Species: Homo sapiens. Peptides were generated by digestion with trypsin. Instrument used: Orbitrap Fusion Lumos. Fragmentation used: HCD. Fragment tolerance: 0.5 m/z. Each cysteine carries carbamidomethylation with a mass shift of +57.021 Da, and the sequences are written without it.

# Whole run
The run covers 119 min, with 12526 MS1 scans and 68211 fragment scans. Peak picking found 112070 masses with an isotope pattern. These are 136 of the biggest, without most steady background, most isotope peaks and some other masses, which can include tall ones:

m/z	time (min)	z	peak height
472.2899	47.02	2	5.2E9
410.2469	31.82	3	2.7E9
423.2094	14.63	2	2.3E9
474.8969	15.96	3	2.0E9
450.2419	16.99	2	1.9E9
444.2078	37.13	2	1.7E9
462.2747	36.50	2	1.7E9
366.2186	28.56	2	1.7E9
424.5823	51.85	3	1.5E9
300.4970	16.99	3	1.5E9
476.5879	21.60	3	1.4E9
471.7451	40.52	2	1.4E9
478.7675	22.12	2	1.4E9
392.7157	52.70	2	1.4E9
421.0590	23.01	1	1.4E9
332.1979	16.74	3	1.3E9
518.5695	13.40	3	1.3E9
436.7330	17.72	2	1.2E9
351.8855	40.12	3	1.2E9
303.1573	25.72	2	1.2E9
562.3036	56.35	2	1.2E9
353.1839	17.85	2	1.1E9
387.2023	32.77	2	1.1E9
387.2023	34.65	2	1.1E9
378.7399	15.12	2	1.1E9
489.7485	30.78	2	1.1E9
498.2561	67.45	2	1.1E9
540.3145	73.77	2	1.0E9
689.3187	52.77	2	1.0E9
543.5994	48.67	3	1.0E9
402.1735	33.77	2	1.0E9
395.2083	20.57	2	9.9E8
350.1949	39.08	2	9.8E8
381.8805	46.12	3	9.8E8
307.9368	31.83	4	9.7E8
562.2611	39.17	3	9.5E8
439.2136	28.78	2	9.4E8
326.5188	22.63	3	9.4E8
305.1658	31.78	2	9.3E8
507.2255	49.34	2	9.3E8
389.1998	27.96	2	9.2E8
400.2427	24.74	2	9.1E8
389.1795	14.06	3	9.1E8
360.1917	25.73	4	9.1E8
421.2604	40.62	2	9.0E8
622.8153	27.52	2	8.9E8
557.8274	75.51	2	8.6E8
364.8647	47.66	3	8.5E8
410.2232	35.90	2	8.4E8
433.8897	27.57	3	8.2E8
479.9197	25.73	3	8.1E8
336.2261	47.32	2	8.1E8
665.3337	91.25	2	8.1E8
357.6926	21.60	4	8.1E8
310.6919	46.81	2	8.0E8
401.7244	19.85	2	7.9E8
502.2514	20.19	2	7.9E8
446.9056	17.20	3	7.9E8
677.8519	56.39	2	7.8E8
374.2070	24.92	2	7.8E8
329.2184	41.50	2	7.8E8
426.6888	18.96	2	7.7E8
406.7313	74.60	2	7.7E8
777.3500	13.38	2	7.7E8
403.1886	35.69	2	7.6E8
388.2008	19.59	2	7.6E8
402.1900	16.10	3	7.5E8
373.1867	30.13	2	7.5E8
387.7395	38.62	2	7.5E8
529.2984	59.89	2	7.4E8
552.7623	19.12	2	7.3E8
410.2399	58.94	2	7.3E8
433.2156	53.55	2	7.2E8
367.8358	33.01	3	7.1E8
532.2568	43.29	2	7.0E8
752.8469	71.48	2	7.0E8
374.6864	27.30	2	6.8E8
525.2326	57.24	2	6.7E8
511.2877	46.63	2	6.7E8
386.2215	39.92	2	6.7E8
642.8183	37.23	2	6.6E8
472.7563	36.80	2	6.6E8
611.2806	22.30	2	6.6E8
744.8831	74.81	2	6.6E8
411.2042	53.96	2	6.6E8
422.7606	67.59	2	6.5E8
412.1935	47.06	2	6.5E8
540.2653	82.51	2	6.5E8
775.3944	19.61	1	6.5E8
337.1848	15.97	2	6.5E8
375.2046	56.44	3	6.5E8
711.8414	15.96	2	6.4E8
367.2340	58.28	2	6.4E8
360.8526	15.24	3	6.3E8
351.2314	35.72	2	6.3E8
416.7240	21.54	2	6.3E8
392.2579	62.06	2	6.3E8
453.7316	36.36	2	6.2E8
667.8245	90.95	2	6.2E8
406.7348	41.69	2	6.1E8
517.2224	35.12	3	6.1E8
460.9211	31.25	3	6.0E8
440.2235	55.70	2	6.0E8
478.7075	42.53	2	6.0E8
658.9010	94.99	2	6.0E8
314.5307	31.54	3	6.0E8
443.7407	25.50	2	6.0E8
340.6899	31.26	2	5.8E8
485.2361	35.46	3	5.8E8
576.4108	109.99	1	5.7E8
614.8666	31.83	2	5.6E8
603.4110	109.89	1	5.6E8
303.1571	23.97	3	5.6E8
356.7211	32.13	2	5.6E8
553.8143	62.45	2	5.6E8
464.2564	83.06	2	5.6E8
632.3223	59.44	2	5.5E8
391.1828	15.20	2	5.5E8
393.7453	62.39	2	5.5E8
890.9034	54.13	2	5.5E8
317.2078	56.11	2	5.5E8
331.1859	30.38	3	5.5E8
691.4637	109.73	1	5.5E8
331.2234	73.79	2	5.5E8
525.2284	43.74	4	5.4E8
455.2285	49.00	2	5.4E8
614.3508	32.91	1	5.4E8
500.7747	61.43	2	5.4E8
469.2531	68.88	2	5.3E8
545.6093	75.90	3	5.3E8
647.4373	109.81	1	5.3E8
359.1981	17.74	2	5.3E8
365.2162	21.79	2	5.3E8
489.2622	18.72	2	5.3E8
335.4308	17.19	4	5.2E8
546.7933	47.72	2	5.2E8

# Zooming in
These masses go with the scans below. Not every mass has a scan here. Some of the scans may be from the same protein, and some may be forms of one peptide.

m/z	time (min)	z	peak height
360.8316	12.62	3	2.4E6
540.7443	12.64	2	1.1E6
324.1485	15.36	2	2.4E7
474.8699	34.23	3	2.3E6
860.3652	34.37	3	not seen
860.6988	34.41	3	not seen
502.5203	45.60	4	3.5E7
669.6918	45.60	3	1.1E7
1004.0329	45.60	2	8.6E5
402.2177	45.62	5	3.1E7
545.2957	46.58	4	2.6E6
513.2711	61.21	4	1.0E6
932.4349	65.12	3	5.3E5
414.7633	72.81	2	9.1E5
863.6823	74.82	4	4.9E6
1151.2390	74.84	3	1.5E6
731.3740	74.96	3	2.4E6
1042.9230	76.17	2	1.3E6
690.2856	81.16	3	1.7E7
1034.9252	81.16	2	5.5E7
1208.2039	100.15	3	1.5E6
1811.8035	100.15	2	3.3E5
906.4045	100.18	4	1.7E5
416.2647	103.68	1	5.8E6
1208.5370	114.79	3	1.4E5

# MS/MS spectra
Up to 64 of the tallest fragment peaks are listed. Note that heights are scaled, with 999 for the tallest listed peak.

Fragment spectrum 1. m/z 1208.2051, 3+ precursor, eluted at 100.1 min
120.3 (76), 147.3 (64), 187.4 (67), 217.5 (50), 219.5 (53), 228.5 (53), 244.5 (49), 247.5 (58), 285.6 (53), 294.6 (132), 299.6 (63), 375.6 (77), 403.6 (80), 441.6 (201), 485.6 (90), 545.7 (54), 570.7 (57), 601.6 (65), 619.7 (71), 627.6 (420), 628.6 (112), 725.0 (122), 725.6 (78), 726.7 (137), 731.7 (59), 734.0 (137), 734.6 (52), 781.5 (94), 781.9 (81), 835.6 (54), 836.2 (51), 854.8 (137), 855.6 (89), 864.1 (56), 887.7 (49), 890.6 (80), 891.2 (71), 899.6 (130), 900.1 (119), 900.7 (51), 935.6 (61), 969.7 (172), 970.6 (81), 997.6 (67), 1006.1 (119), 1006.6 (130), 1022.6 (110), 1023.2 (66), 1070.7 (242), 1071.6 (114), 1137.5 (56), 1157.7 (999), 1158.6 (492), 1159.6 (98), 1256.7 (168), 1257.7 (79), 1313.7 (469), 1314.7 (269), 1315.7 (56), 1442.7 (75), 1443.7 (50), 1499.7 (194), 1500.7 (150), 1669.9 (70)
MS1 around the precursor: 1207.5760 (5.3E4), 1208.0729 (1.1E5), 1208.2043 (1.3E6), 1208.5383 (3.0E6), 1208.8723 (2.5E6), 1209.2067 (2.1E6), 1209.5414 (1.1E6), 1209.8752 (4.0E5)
Peak annotations:
* 147.3 = y1
* 294.6 = y2
* 441.6 = y3
* 627.6 = y5
* 726.7 = y6
* 854.8 = y7
* 969.7 = y8
* 485.6 = y8(2+)
* 1070.7 = y9
* 1157.7 = y10
* 1256.7 = y11
* 1313.7 = y12
* 1442.7 = y13
* 1499.7 = y14
* 1669.9 = y16
* 835.6 = y16(2+)
* 899.6 = y17(2+)
* 217.5 = b2
* 403.6 = b4
* 619.7 = b6
* 935.6 = b9
* 1137.5 = b11
* 734.0 = b14(2+)
* 1006.1 = b19(2+)
* 890.6 = y17-H2O(2+)
* 601.6 = b6-H2O
* 1022.6 = b10 or y19(2+)
* 120.3 = imm(F)
* 628.6 = y5+i
* 855.6 = y7+i
* 970.6 = y8+i
* 1071.6 = y9+i
* 1158.6 = y10+i
* 1257.7 = y11+i
* 1314.7 = y12+i
* 1443.7 = y13+i
* 1500.7 = y14+i
Plausible peptides:
* TDADSESDNSDNNTIFVQGLGEGVSTDQVGEFFK (high, 99%)
From: TATA-binding protein-associated factor 2N (TAF15, Q92804)

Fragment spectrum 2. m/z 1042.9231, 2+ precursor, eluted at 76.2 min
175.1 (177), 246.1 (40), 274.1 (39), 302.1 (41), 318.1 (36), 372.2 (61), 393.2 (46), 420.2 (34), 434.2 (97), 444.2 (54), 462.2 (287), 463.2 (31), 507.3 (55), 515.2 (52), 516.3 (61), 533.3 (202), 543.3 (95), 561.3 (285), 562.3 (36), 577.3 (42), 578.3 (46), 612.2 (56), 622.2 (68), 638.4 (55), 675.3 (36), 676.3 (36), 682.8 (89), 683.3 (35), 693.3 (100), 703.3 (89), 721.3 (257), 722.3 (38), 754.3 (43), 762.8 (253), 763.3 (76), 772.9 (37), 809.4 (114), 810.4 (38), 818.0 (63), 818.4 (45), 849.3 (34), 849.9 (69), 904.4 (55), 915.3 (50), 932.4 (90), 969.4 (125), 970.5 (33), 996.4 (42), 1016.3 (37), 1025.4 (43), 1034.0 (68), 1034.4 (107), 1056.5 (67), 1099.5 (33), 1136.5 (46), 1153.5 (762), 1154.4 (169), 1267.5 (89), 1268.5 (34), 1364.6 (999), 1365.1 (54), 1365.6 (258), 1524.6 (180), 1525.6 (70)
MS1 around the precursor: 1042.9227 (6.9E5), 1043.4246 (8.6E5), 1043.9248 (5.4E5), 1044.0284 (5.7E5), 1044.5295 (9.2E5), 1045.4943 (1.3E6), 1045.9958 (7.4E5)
Peak annotations:
* 175.1 = y1
* 246.1 = y2
* 393.2 = y3
* 507.3 = y4
* 638.4 = y5
* 809.4 = y7
* 969.4 = y8
* 1056.5 = y9
* 1153.5 = y10
* 577.3 = y10(2+)
* 1267.5 = y11
* 1364.6 = y12
* 682.8 = y12(2+)
* 1524.6 = y13
* 762.8 = y13(2+)
* 462.2 = b4
* 561.3 = b5
* 721.3 = b6
* 818.4 = b7
* 932.4 = b8
* 1136.5 = y10-NH3
* 444.2 = b4-H2O
* 543.3 = b5-H2O
* 703.3 = b6-H2O
* 915.3 = b8-NH3
* 1099.5 = b10-NH3
* 434.2 = a4
* 533.3 = a5
* 693.3 = a6
* 904.4 = a8
* 1034.0 = prec-H2O(2+)
* 463.2 = b4+i
* 562.3 = b5+i
* 722.3 = b6+i
* 810.4 = y7+i
* 970.5 = y8+i
* 1154.4 = y10+i
* 1268.5 = y11+i
* 1525.6 = y13+i
Plausible peptides:
* SGDW[+15.9949]VCPNPSCGNMNFAR (medium, 70%)
From: TATA-binding protein-associated factor 2N (TAF15, Q92804), if the peptide is right

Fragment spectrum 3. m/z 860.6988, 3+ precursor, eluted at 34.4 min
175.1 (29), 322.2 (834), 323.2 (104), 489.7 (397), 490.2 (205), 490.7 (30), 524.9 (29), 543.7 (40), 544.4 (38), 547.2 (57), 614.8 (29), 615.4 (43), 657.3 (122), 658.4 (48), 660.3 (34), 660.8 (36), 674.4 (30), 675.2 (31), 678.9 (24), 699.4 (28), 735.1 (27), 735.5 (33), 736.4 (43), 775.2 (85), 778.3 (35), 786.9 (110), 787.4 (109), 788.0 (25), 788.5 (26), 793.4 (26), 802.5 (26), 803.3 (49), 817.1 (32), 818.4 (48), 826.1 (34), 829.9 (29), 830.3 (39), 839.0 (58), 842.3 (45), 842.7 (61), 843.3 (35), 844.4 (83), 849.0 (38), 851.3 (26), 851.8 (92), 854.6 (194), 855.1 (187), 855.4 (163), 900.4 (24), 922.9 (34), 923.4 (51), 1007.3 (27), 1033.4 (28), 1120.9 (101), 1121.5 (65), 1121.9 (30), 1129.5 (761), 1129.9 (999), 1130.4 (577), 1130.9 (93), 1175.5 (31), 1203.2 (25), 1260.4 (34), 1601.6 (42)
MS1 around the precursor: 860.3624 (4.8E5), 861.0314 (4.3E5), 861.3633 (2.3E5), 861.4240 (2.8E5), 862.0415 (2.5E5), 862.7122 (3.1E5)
Peak annotations:
* 175.1 = y1
* 322.2 = y2
* 489.7 = y9(2+)
* 547.2 = y10(2+)
* 660.3 = y12(2+)
* 786.9 = y14(2+)
* 851.8 = y15(2+)
* 1007.3 = b8
* 1260.4 = b10
* 1601.6 = b13
* 922.9 = b15(2+)
* 1129.9 = b20(2+)
* 1203.2 = b21(2+)
* 1120.9 = b20-NH3(2+) or b20-H2O(2+)
* 854.6 = prec-H2O(3+)
Plausible peptides:
* NSCNQCNEPRPEDSRPSGGDFR via the M+1 peak (fairly high, 90%)
From: TATA-binding protein-associated factor 2N (TAF15, Q92804)

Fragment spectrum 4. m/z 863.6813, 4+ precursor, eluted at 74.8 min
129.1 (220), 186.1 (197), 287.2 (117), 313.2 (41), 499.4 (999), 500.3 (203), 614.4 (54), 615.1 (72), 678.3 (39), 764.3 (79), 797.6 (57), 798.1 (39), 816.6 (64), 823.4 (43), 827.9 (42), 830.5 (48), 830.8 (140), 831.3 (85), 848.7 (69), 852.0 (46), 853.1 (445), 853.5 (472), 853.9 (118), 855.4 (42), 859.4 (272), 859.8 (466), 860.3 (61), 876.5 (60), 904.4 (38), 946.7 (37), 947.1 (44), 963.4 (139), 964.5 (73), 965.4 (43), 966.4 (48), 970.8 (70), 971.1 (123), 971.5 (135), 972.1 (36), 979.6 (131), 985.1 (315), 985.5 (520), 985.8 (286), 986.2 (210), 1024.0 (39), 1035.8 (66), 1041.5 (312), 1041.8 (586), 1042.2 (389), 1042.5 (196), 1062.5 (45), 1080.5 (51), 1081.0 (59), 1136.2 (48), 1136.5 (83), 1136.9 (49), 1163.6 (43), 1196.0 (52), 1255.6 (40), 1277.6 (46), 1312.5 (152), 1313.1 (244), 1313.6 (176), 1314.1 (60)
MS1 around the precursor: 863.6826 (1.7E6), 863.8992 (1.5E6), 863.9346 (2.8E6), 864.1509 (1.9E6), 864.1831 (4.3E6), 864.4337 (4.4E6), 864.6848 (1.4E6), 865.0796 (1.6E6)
Peak annotations: no assignments
Plausible peptides: unidentified

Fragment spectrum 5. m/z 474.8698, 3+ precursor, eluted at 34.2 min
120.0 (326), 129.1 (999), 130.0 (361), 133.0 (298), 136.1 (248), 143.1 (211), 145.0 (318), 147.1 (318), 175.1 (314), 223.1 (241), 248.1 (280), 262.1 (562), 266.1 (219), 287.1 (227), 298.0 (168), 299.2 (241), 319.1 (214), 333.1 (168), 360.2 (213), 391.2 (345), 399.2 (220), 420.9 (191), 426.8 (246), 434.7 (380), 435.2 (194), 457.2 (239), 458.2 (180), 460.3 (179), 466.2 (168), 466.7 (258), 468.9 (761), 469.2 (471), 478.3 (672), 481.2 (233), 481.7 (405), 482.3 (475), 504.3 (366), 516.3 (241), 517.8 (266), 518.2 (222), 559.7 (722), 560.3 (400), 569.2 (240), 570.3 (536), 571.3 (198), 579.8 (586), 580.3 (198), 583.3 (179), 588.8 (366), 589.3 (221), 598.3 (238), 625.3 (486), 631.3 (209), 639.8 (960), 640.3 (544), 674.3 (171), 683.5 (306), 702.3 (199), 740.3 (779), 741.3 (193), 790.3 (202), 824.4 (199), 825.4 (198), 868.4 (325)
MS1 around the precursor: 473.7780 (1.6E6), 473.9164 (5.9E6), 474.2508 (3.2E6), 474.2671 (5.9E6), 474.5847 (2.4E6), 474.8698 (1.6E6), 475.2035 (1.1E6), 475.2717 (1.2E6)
Peak annotations: no assignments
Plausible peptides: not identified

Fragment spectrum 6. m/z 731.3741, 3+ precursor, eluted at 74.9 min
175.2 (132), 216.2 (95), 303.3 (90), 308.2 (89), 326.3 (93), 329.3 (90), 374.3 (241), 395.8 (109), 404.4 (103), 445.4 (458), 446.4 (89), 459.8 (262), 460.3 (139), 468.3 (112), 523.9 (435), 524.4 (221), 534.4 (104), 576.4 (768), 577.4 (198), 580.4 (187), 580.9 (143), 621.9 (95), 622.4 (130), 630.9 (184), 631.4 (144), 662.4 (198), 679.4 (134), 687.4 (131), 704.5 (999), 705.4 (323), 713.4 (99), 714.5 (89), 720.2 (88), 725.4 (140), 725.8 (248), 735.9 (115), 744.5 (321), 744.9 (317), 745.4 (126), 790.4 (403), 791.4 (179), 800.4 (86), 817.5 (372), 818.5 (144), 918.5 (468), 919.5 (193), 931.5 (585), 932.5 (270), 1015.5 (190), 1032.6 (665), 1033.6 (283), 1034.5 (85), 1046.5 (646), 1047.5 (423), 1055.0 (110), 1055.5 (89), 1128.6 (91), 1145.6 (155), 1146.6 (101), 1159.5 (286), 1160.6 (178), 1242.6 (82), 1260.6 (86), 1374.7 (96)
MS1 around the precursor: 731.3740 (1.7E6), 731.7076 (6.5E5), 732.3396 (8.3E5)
Peak annotations:
* 705.4 = y6
* 817.5 = b8
* 918.5 = b9
* 459.8 = b9(2+)
* 1046.5 = b10
* 523.9 = b10(2+)
* 1145.6 = b11
* 744.5 = b13(2+)
* 687.4 = y6-H2O
* 679.4 = y11-H2O(2+)
* 631.4 = b6-H2O
* 216.2 = y2-H2O or a2
* 534.4 = y14(3+) or b14(3+)
* 725.4 = prec-H2O(3+)
* 818.5 = b8+i
* 919.5 = b9+i
Plausible peptides:
* NEKGYGPATQVRWLQETSK (fairly high, 85%)
From: Host cell factor 1 (HCFC1, P51610)

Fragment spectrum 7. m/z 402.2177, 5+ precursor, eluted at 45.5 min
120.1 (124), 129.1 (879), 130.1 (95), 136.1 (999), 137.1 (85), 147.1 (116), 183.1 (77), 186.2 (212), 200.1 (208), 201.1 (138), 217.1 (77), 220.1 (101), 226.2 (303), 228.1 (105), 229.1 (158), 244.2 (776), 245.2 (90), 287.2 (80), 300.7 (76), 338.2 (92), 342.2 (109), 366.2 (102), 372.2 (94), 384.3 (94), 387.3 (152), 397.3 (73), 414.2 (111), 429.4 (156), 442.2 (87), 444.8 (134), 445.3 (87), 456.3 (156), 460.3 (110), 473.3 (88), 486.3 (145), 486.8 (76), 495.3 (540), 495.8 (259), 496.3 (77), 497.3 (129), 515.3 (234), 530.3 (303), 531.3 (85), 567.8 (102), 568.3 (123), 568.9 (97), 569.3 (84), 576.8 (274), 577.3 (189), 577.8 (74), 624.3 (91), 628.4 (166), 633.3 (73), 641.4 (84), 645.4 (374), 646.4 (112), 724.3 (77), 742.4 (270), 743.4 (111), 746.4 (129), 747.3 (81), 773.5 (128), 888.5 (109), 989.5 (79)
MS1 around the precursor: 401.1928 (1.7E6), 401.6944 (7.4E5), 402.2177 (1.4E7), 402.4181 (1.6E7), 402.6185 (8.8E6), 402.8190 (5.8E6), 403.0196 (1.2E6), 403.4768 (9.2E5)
Peak annotations:
* 147.1 = y1
* 244.2 = y2
* 372.2 = y3
* 429.4 = y4
* 530.3 = y5
* 645.4 = y6
* 773.5 = y7
* 387.3 = y7(2+)
* 888.5 = y8
* 444.8 = y8(2+)
* 989.5 = y9
* 495.3 = y9(2+)
* 576.8 = y10(2+)
* 633.3 = y11(2+)
* 287.2 = b3
* 384.3 = b4
* 515.3 = b5
* 628.4 = b6
* 742.4 = b7
* 129.1 = y1-H2O
* 226.2 = y2-H2O
* 366.2 = b4-H2O
* 497.3 = b5-H2O
* 724.3 = b7-H2O
* 136.1 = imm(Y)
* 531.3 = y5+i
* 646.4 = y6+i
* 743.4 = b7+i
Plausible peptides:
* TGKPMINLYTDKDTGKPK (high, 99%)
From: TATA-binding protein-associated factor 2N (TAF15, Q92804)

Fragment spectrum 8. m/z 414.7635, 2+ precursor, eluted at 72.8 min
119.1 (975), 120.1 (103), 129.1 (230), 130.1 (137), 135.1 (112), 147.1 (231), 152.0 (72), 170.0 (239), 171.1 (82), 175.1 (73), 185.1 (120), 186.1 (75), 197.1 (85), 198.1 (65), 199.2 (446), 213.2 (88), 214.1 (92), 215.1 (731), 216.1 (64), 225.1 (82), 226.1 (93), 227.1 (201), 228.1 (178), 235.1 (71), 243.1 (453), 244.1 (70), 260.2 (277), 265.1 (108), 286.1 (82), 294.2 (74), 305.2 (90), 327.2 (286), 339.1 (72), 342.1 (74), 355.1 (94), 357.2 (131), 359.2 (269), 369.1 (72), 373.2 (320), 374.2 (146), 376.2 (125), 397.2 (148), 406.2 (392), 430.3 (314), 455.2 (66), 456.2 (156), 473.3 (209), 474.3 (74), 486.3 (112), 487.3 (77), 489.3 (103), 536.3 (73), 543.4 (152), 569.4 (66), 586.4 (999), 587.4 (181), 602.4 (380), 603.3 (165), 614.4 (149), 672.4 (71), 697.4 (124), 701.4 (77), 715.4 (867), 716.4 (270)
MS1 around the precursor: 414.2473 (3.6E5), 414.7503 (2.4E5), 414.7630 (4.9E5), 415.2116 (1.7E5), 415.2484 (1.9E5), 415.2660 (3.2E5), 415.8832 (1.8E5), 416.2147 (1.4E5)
Peak annotations:
* 147.1 = y1
* 260.2 = y2
* 373.2 = y3
* 672.4 = y6
* 214.1 = b2
* 327.2 = b3
* 456.2 = b4
* 569.4 = b5
* 129.1 = a1 or y1-H2O
* 243.1 = y2-NH3 or y4-H2O(2+)
Plausible peptides:
* [+43.0058]-IGIEIIK (medium, 65%)
* LEINVLK (very low, 5%)
From: 60 kDa heat shock protein, mitochondrial (HSPD1, P10809), if the peptide is right

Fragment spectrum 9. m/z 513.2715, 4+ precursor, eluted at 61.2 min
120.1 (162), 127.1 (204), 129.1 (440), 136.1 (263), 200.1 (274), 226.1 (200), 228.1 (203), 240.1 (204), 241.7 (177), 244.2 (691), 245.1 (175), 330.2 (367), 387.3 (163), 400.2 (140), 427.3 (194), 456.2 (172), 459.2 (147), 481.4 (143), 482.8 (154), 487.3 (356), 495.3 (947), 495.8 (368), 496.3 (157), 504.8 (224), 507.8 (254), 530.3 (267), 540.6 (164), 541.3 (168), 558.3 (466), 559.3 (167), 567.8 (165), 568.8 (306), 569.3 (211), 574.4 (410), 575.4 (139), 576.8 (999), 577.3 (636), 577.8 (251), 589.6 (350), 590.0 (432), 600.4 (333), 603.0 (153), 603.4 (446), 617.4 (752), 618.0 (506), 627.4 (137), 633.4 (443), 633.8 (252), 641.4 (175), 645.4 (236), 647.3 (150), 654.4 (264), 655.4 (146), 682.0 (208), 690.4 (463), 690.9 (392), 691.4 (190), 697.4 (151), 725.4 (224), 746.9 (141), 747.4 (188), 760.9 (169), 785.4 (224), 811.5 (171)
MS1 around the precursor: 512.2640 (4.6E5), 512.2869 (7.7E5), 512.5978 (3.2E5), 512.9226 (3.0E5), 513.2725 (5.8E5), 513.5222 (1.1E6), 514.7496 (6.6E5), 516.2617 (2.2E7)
Compared with scan 7, this peptide measures about 43.00 Da heavier. Recurring here: scan 7's y2, y5, y6, y9(2+), y10(2+) and y11(2+). Shifted by that mass: that scan's b3 to 330.2, b4 to 427.3, b5 to 558.3, b7 to 785.4.
Peak annotations:
* 244.2 = y2
* 530.3 = y5
* 645.4 = y6
* 495.3 = y9(2+)
* 576.8 = y10(2+)
* 633.4 = y11(2+)
* 690.4 = y12(2+)
* 746.9 = y13(2+)
* 574.4 = y15(3+)
* 330.2 = b3
* 427.3 = b4
* 558.3 = b5
* 785.4 = b7
* 760.9 = b13(2+)
* 811.5 = b14(2+)
* 129.1 = y1-H2O
* 627.4 = y6-H2O
* 654.4 = b6-NH3
* 541.3 = b5-NH3 or b14(3+)
* 136.1 = imm(Y)
* 559.3 = b5+i
* 655.4 = b6-NH3+i
Plausible peptides:
* [+43.0058]-TGKPMINLYTDKDTGKPK (fairly high, 85%)
From: TATA-binding protein-associated factor 2N (TAF15, Q92804)

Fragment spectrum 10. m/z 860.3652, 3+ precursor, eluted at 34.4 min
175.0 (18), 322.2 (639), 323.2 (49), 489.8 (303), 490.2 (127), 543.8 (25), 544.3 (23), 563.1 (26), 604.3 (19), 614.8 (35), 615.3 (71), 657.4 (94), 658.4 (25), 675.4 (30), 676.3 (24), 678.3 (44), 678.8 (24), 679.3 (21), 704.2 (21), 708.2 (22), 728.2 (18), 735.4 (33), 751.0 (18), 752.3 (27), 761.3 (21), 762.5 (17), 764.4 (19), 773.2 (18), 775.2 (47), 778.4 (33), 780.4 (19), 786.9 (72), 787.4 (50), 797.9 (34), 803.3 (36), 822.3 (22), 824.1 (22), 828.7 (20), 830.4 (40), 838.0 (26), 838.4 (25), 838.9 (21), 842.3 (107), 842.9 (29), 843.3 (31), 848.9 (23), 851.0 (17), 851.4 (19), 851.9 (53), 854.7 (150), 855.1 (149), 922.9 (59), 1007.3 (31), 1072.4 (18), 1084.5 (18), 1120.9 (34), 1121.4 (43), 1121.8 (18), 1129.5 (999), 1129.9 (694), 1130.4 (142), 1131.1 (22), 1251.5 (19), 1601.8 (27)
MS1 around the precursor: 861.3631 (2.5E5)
Peak annotations:
* 322.2 = y2
* 735.4 = y7
* 489.8 = y9(2+)
* 786.9 = y14(2+)
* 1007.3 = b8
* 1601.8 = b13
* 922.9 = b15(2+)
* 1129.5 = b20(2+)
* 842.3 = y15-H2O(2+)
* 854.7 = prec-H2O(3+)
Plausible peptides:
* NSCNQCNEPRPEDSRPSGGDFR (fairly high, 90%)
From: TATA-binding protein-associated factor 2N (TAF15, Q92804)

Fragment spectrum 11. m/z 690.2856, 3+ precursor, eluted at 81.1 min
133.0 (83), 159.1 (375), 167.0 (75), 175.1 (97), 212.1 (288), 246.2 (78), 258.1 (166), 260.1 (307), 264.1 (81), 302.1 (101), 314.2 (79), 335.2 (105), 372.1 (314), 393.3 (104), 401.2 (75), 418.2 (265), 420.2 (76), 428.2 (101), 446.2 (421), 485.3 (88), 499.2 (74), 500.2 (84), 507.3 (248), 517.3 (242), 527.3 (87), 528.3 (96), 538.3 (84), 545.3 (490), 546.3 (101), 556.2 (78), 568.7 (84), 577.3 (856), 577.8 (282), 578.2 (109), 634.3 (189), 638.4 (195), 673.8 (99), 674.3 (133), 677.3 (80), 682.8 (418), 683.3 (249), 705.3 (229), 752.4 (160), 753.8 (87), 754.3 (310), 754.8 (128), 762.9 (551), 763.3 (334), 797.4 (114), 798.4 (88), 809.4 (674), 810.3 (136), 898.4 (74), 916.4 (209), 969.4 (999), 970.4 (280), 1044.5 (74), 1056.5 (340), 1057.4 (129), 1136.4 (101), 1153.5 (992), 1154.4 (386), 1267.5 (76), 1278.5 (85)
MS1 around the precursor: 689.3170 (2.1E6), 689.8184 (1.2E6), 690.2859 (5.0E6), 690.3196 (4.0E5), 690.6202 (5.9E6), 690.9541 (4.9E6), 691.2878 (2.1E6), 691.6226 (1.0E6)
Peak annotations:
* 175.1 = y1
* 246.2 = y2
* 393.3 = y3
* 507.3 = y4
* 638.4 = y5
* 752.4 = y6
* 809.4 = y7
* 969.4 = y8
* 485.3 = y8(2+)
* 1056.5 = y9
* 1153.5 = y10
* 577.3 = y10(2+)
* 1267.5 = y11
* 634.3 = y11(2+)
* 682.8 = y12(2+)
* 762.9 = y13(2+)
* 260.1 = b3
* 446.2 = b4
* 545.3 = b5
* 705.3 = b6
* 916.4 = b8
* 673.8 = y12-H2O(2+)
* 428.2 = b4-H2O
* 527.3 = b5-H2O
* 898.4 = b8-H2O
* 418.2 = a4
* 517.3 = a5
* 677.3 = a6
* 159.1 = imm(W)
* 546.3 = b5+i
* 810.3 = y7+i
* 970.4 = y8+i
* 1057.4 = y9+i
* 1154.4 = y10+i
Plausible peptides:
* SGDWVCPNPSCGNMNFAR (high, 99%)
From: TATA-binding protein-associated factor 2N (TAF15, Q92804)

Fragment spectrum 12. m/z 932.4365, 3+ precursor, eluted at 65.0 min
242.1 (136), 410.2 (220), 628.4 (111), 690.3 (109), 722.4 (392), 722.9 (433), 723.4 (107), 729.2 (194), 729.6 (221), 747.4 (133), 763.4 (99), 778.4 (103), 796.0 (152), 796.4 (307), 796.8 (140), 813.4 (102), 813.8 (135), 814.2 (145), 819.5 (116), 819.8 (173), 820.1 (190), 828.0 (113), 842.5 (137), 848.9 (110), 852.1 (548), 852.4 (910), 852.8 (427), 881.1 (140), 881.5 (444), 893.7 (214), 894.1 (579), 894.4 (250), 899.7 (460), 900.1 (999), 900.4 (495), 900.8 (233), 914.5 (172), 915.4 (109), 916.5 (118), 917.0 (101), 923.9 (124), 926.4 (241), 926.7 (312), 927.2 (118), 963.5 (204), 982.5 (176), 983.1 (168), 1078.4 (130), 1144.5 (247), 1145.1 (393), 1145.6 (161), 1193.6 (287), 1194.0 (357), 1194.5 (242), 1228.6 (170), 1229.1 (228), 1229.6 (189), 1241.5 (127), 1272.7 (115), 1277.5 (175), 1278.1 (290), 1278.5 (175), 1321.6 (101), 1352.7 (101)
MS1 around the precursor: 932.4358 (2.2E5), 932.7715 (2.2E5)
Peak annotations:
* 690.3 = y6
* 747.4 = y7
* 963.5 = y9
* 1078.4 = y10
* 1241.5 = y11
* 982.5 = y17(2+)
* 1145.1 = y20(2+)
* 1194.0 = y21(2+)
* 796.4 = y21(3+)
* 1229.1 = y22(2+)
* 1278.1 = y23(2+)
* 852.4 = y23(3+)
* 1321.6 = y24(2+)
* 881.5 = y24(3+)
* 242.1 = b3
* 410.2 = b5
* 917.0 = b17(2+)
* 1144.5 = b22-H2O(2+) or y21-H3PO4(2+)
* 900.1 = prec-H3PO4(3+)
* 926.7 = prec-H2O(3+)
Plausible peptides:
* GPSPAPASS[+79.9663]PKREVLYDSEGLSGEER (medium, 80%)
* GPSPAPAS[+79.9663]SPKREVLYDSEGLSGEER (very low, 10%)
From: Splicing factor, arginine/serine-rich 19 (SCAF1, Q9H7N4)

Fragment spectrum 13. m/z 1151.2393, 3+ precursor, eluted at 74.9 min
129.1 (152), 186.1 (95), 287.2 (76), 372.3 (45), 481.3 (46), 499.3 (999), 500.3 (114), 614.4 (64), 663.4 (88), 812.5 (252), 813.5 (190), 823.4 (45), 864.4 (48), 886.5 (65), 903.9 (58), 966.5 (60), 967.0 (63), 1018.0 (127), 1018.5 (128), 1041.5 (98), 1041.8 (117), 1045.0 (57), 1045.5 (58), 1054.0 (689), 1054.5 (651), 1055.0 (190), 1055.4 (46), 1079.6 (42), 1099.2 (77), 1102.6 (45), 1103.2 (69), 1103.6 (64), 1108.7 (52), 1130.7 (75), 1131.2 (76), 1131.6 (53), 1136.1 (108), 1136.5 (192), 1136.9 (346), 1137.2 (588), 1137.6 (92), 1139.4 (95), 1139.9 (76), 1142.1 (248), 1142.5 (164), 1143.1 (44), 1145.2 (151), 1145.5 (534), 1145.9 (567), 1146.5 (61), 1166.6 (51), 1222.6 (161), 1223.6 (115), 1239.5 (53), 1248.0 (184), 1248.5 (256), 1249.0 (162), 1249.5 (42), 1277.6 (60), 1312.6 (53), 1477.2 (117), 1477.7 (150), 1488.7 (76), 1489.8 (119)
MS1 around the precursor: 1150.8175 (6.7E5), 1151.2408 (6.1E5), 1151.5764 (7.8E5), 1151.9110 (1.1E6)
Peak annotations:
* 499.3 = y5
* 614.4 = y6
* 823.4 = y16(2+)
* 1018.5 = b9
* 1477.7 = b13
* 903.9 = b16(2+)
* 1045.0 = b19(2+)
* 1145.2 = b21(2+)
* 1477.2 = b27(2+)
* 129.1 = y1-H2O
* 481.3 = y5-H2O
* 1136.1 = b21-H2O(2+)
* 500.3 = y5+i
Plausible peptides:
* TGKPMINLYTDKDTGK[+43.0058]PKGEATVSFDDPPSAK (very low, 25%)
* TGKPMINLYTDK[+43.0058]DTGKPKGEATVSFDDPPSAK (very low, 10%)
From: TATA-binding protein-associated factor 2N (TAF15, Q92804), if the peptide is right

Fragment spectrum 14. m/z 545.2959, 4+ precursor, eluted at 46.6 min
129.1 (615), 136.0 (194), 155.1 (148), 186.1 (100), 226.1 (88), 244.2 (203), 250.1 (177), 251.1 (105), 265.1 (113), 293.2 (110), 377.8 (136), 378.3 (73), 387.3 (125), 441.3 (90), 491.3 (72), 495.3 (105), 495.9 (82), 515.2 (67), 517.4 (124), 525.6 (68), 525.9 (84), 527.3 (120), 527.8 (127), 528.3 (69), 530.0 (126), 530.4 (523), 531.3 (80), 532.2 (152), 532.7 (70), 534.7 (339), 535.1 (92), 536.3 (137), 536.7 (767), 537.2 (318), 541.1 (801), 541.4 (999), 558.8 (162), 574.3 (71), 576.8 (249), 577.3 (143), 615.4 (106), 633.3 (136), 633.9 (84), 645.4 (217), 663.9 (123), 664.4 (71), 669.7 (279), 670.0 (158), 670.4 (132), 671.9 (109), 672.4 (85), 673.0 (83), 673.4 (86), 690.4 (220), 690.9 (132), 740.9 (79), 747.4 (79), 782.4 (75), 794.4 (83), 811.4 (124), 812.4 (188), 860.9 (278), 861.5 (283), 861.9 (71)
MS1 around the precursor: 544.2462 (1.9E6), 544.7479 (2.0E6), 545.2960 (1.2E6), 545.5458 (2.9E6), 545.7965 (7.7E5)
Peak annotations:
* 244.2 = y2
* 530.4 = y5
* 645.4 = y6
* 387.3 = y7(2+)
* 495.3 = y9(2+)
* 576.8 = y10(2+)
* 633.3 = y11(2+)
* 690.4 = y12(2+)
* 812.4 = y14(2+)
* 860.9 = y15(2+)
* 129.1 = y1-H2O
* 226.1 = y2-H2O
* 441.3 = b4-NH3
* 782.4 = b7-NH3
* 541.1 = prec-H2O(4+)
* 136.0 = imm(Y)
* 531.3 = y5+i
Plausible peptides:
* [+43.0058]-KTGKPMINLYTDKDTGKPK (very low, 35%)
* K[+43.0058]TGKPMINLYTDKDTGKPK (very low, 20%)
* KTGK[+43.0058]PMINLYTDKDTGKPK (very low, 15%)
From: TATA-binding protein-associated factor 2N (TAF15, Q92804), if the peptide is right

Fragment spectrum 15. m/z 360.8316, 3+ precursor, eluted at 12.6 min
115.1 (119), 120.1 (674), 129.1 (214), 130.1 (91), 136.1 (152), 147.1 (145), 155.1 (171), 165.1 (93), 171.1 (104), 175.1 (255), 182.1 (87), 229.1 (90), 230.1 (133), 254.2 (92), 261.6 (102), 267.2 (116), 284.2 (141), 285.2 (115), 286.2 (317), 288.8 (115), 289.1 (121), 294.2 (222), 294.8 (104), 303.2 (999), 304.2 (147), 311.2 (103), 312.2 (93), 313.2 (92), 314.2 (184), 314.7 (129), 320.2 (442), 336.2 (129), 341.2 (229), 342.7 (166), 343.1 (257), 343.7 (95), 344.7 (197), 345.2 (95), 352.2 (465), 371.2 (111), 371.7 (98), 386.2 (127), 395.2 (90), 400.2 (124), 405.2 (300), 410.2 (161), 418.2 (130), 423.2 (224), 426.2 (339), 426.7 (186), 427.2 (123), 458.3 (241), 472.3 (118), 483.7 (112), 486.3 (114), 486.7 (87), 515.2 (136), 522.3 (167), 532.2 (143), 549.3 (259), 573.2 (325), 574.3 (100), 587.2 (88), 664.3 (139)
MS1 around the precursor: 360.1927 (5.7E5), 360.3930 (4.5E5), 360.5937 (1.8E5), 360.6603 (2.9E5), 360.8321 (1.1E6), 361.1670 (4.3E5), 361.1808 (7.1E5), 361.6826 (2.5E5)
Peak annotations:
* 175.1 = y1
* 303.2 = y2
* 418.2 = y3
* 532.2 = y4
* 344.7 = y5(2+)
* 426.2 = y6(2+)
* 483.7 = y7(2+)
* 230.1 = b2
* 549.3 = b4
* 136.1 = imm(Y)
Plausible peptides:
* NDYRNDQR (high, 99%)
From: TATA-binding protein-associated factor 2N (TAF15, Q92804)

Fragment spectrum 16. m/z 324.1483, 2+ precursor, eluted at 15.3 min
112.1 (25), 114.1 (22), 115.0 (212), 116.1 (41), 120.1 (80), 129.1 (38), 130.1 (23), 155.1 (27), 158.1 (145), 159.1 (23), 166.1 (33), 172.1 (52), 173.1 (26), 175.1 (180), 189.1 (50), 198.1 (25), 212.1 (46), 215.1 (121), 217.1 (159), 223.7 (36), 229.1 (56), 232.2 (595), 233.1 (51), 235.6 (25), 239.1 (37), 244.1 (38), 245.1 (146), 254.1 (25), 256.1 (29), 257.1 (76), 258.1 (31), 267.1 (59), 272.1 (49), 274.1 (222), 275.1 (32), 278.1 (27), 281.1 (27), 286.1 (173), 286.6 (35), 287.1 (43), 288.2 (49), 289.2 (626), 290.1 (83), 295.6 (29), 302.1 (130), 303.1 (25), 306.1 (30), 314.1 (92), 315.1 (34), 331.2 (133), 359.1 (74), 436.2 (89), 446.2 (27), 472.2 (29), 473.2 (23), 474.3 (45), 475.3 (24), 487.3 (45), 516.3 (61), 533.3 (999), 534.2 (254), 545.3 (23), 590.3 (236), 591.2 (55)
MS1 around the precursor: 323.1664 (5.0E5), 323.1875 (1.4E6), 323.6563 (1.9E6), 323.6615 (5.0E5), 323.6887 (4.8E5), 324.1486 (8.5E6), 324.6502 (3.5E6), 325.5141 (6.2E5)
Peak annotations: no assignments
Plausible peptides: no reliable match

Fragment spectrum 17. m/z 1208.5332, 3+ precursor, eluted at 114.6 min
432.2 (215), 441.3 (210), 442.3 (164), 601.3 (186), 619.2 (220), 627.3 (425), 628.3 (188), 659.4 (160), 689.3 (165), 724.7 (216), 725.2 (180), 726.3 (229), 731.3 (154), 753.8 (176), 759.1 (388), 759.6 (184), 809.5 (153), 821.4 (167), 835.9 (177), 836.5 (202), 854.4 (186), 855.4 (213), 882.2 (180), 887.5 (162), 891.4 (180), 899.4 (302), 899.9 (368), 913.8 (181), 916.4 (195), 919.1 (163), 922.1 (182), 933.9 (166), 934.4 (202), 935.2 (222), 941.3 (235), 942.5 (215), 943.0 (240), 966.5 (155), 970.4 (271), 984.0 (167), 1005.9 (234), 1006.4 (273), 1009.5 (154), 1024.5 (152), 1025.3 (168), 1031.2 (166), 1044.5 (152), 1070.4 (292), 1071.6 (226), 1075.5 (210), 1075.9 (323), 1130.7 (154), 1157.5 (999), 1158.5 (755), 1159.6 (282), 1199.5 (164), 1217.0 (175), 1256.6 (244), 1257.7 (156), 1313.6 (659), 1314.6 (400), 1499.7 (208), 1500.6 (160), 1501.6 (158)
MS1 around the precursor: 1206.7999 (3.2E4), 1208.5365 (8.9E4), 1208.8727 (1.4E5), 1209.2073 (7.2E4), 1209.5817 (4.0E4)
Peak annotations:
* 441.3 = y3
* 627.3 = y5
* 726.3 = y6
* 855.4 = y7
* 970.4 = y8
* 1158.5 = y10
* 1314.6 = y12
* 1500.6 = y14
* 835.9 = y16(2+)
* 899.9 = y17(2+)
* 619.2 = b6
* 821.4 = b8
* 1006.4 = b19(2+)
* 628.3 = y5+i
* 1159.6 = y10+i
* 1501.6 = y14+i
Plausible peptides:
* TDADSESDNSDNNTIFVQGLGEGVSTDQ[+0.9840]VGEFFK (very low, 25%)
* TDADSESDNSDNN[+0.9840]TIFVQGLGEGVSTDQVGEFFK (very low, 20%)
* TDADSESDNSDN[+0.9840]NTIFVQGLGEGVSTDQVGEFFK (very low, 20%)
* TDADSESDN[+0.9840]SDNNTIFVQGLGEGVSTDQVGEFFK (very low, 10%)
From: TATA-binding protein-associated factor 2N (TAF15, Q92804), if the peptide is right

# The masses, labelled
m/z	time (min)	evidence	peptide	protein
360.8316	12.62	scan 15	NDYRNDQR	TAF15
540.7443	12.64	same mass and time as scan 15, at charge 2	NDYRNDQR	TAF15
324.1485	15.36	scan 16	unassigned	-
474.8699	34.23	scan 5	unassigned	-
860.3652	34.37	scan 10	NSCNQCNEPRPEDSRPSGGDFR	TAF15
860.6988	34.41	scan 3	NSCNQCNEPRPEDSRPSGGDFR via the M+1 peak	TAF15
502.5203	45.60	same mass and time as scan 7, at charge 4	TGKPMINLYTDKDTGKPK	TAF15
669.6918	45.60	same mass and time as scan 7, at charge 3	TGKPMINLYTDKDTGKPK	TAF15
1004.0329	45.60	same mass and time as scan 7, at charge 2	TGKPMINLYTDKDTGKPK	TAF15
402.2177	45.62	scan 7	TGKPMINLYTDKDTGKPK	TAF15
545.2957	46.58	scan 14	[+43.0058]-KTGKPMINLYTDKDTGKPK (only a guess)	TAF15, if the peptide is right
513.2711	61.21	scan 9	[+43.0058]-TGKPMINLYTDKDTGKPK	TAF15
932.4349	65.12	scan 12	GPSPAPASS[+79.9663]PKREVLYDSEGLSGEER (site uncertain)	SCAF1
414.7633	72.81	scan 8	[+43.0058]-IGIEIIK (uncertain)	HSPD1, if the peptide is right
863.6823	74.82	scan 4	unassigned	-
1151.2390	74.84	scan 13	TGKPMINLYTDKDTGK[+43.0058]PKGEATVSFDDPPSAK (only a guess)	TAF15, if the peptide is right
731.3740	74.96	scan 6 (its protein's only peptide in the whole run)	NEKGYGPATQVRWLQETSK	HCFC1 (rests on one peptide)
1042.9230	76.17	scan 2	SGDW[+15.9949]VCPNPSCGNMNFAR (uncertain)	TAF15, if the peptide is right
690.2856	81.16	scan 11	SGDWVCPNPSCGNMNFAR	TAF15
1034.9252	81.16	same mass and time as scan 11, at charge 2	SGDWVCPNPSCGNMNFAR	TAF15
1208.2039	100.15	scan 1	TDADSESDNSDNNTIFVQGLGEGVSTDQVGEFFK	TAF15
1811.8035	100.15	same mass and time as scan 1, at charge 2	TDADSESDNSDNNTIFVQGLGEGVSTDQVGEFFK	TAF15
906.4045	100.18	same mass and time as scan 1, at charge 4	TDADSESDNSDNNTIFVQGLGEGVSTDQVGEFFK	TAF15
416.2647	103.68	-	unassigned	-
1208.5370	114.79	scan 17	TDADSESDNSDNNTIFVQGLGEGVSTDQ[+0.9840]VGEFFK (only a guess)	TAF15, if the peptide is right

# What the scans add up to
- Scans 1, 3, 7, 9, 10, 11 and 15: 5 peptides of TATA-binding protein-associated factor 2N (TAF15, Q92804). These scans cover residues 222-255, 266-283, 355-372, 374-395 and 581-588 of its 592 residues. Scans 2, 13, 14 and 17 may belong here too.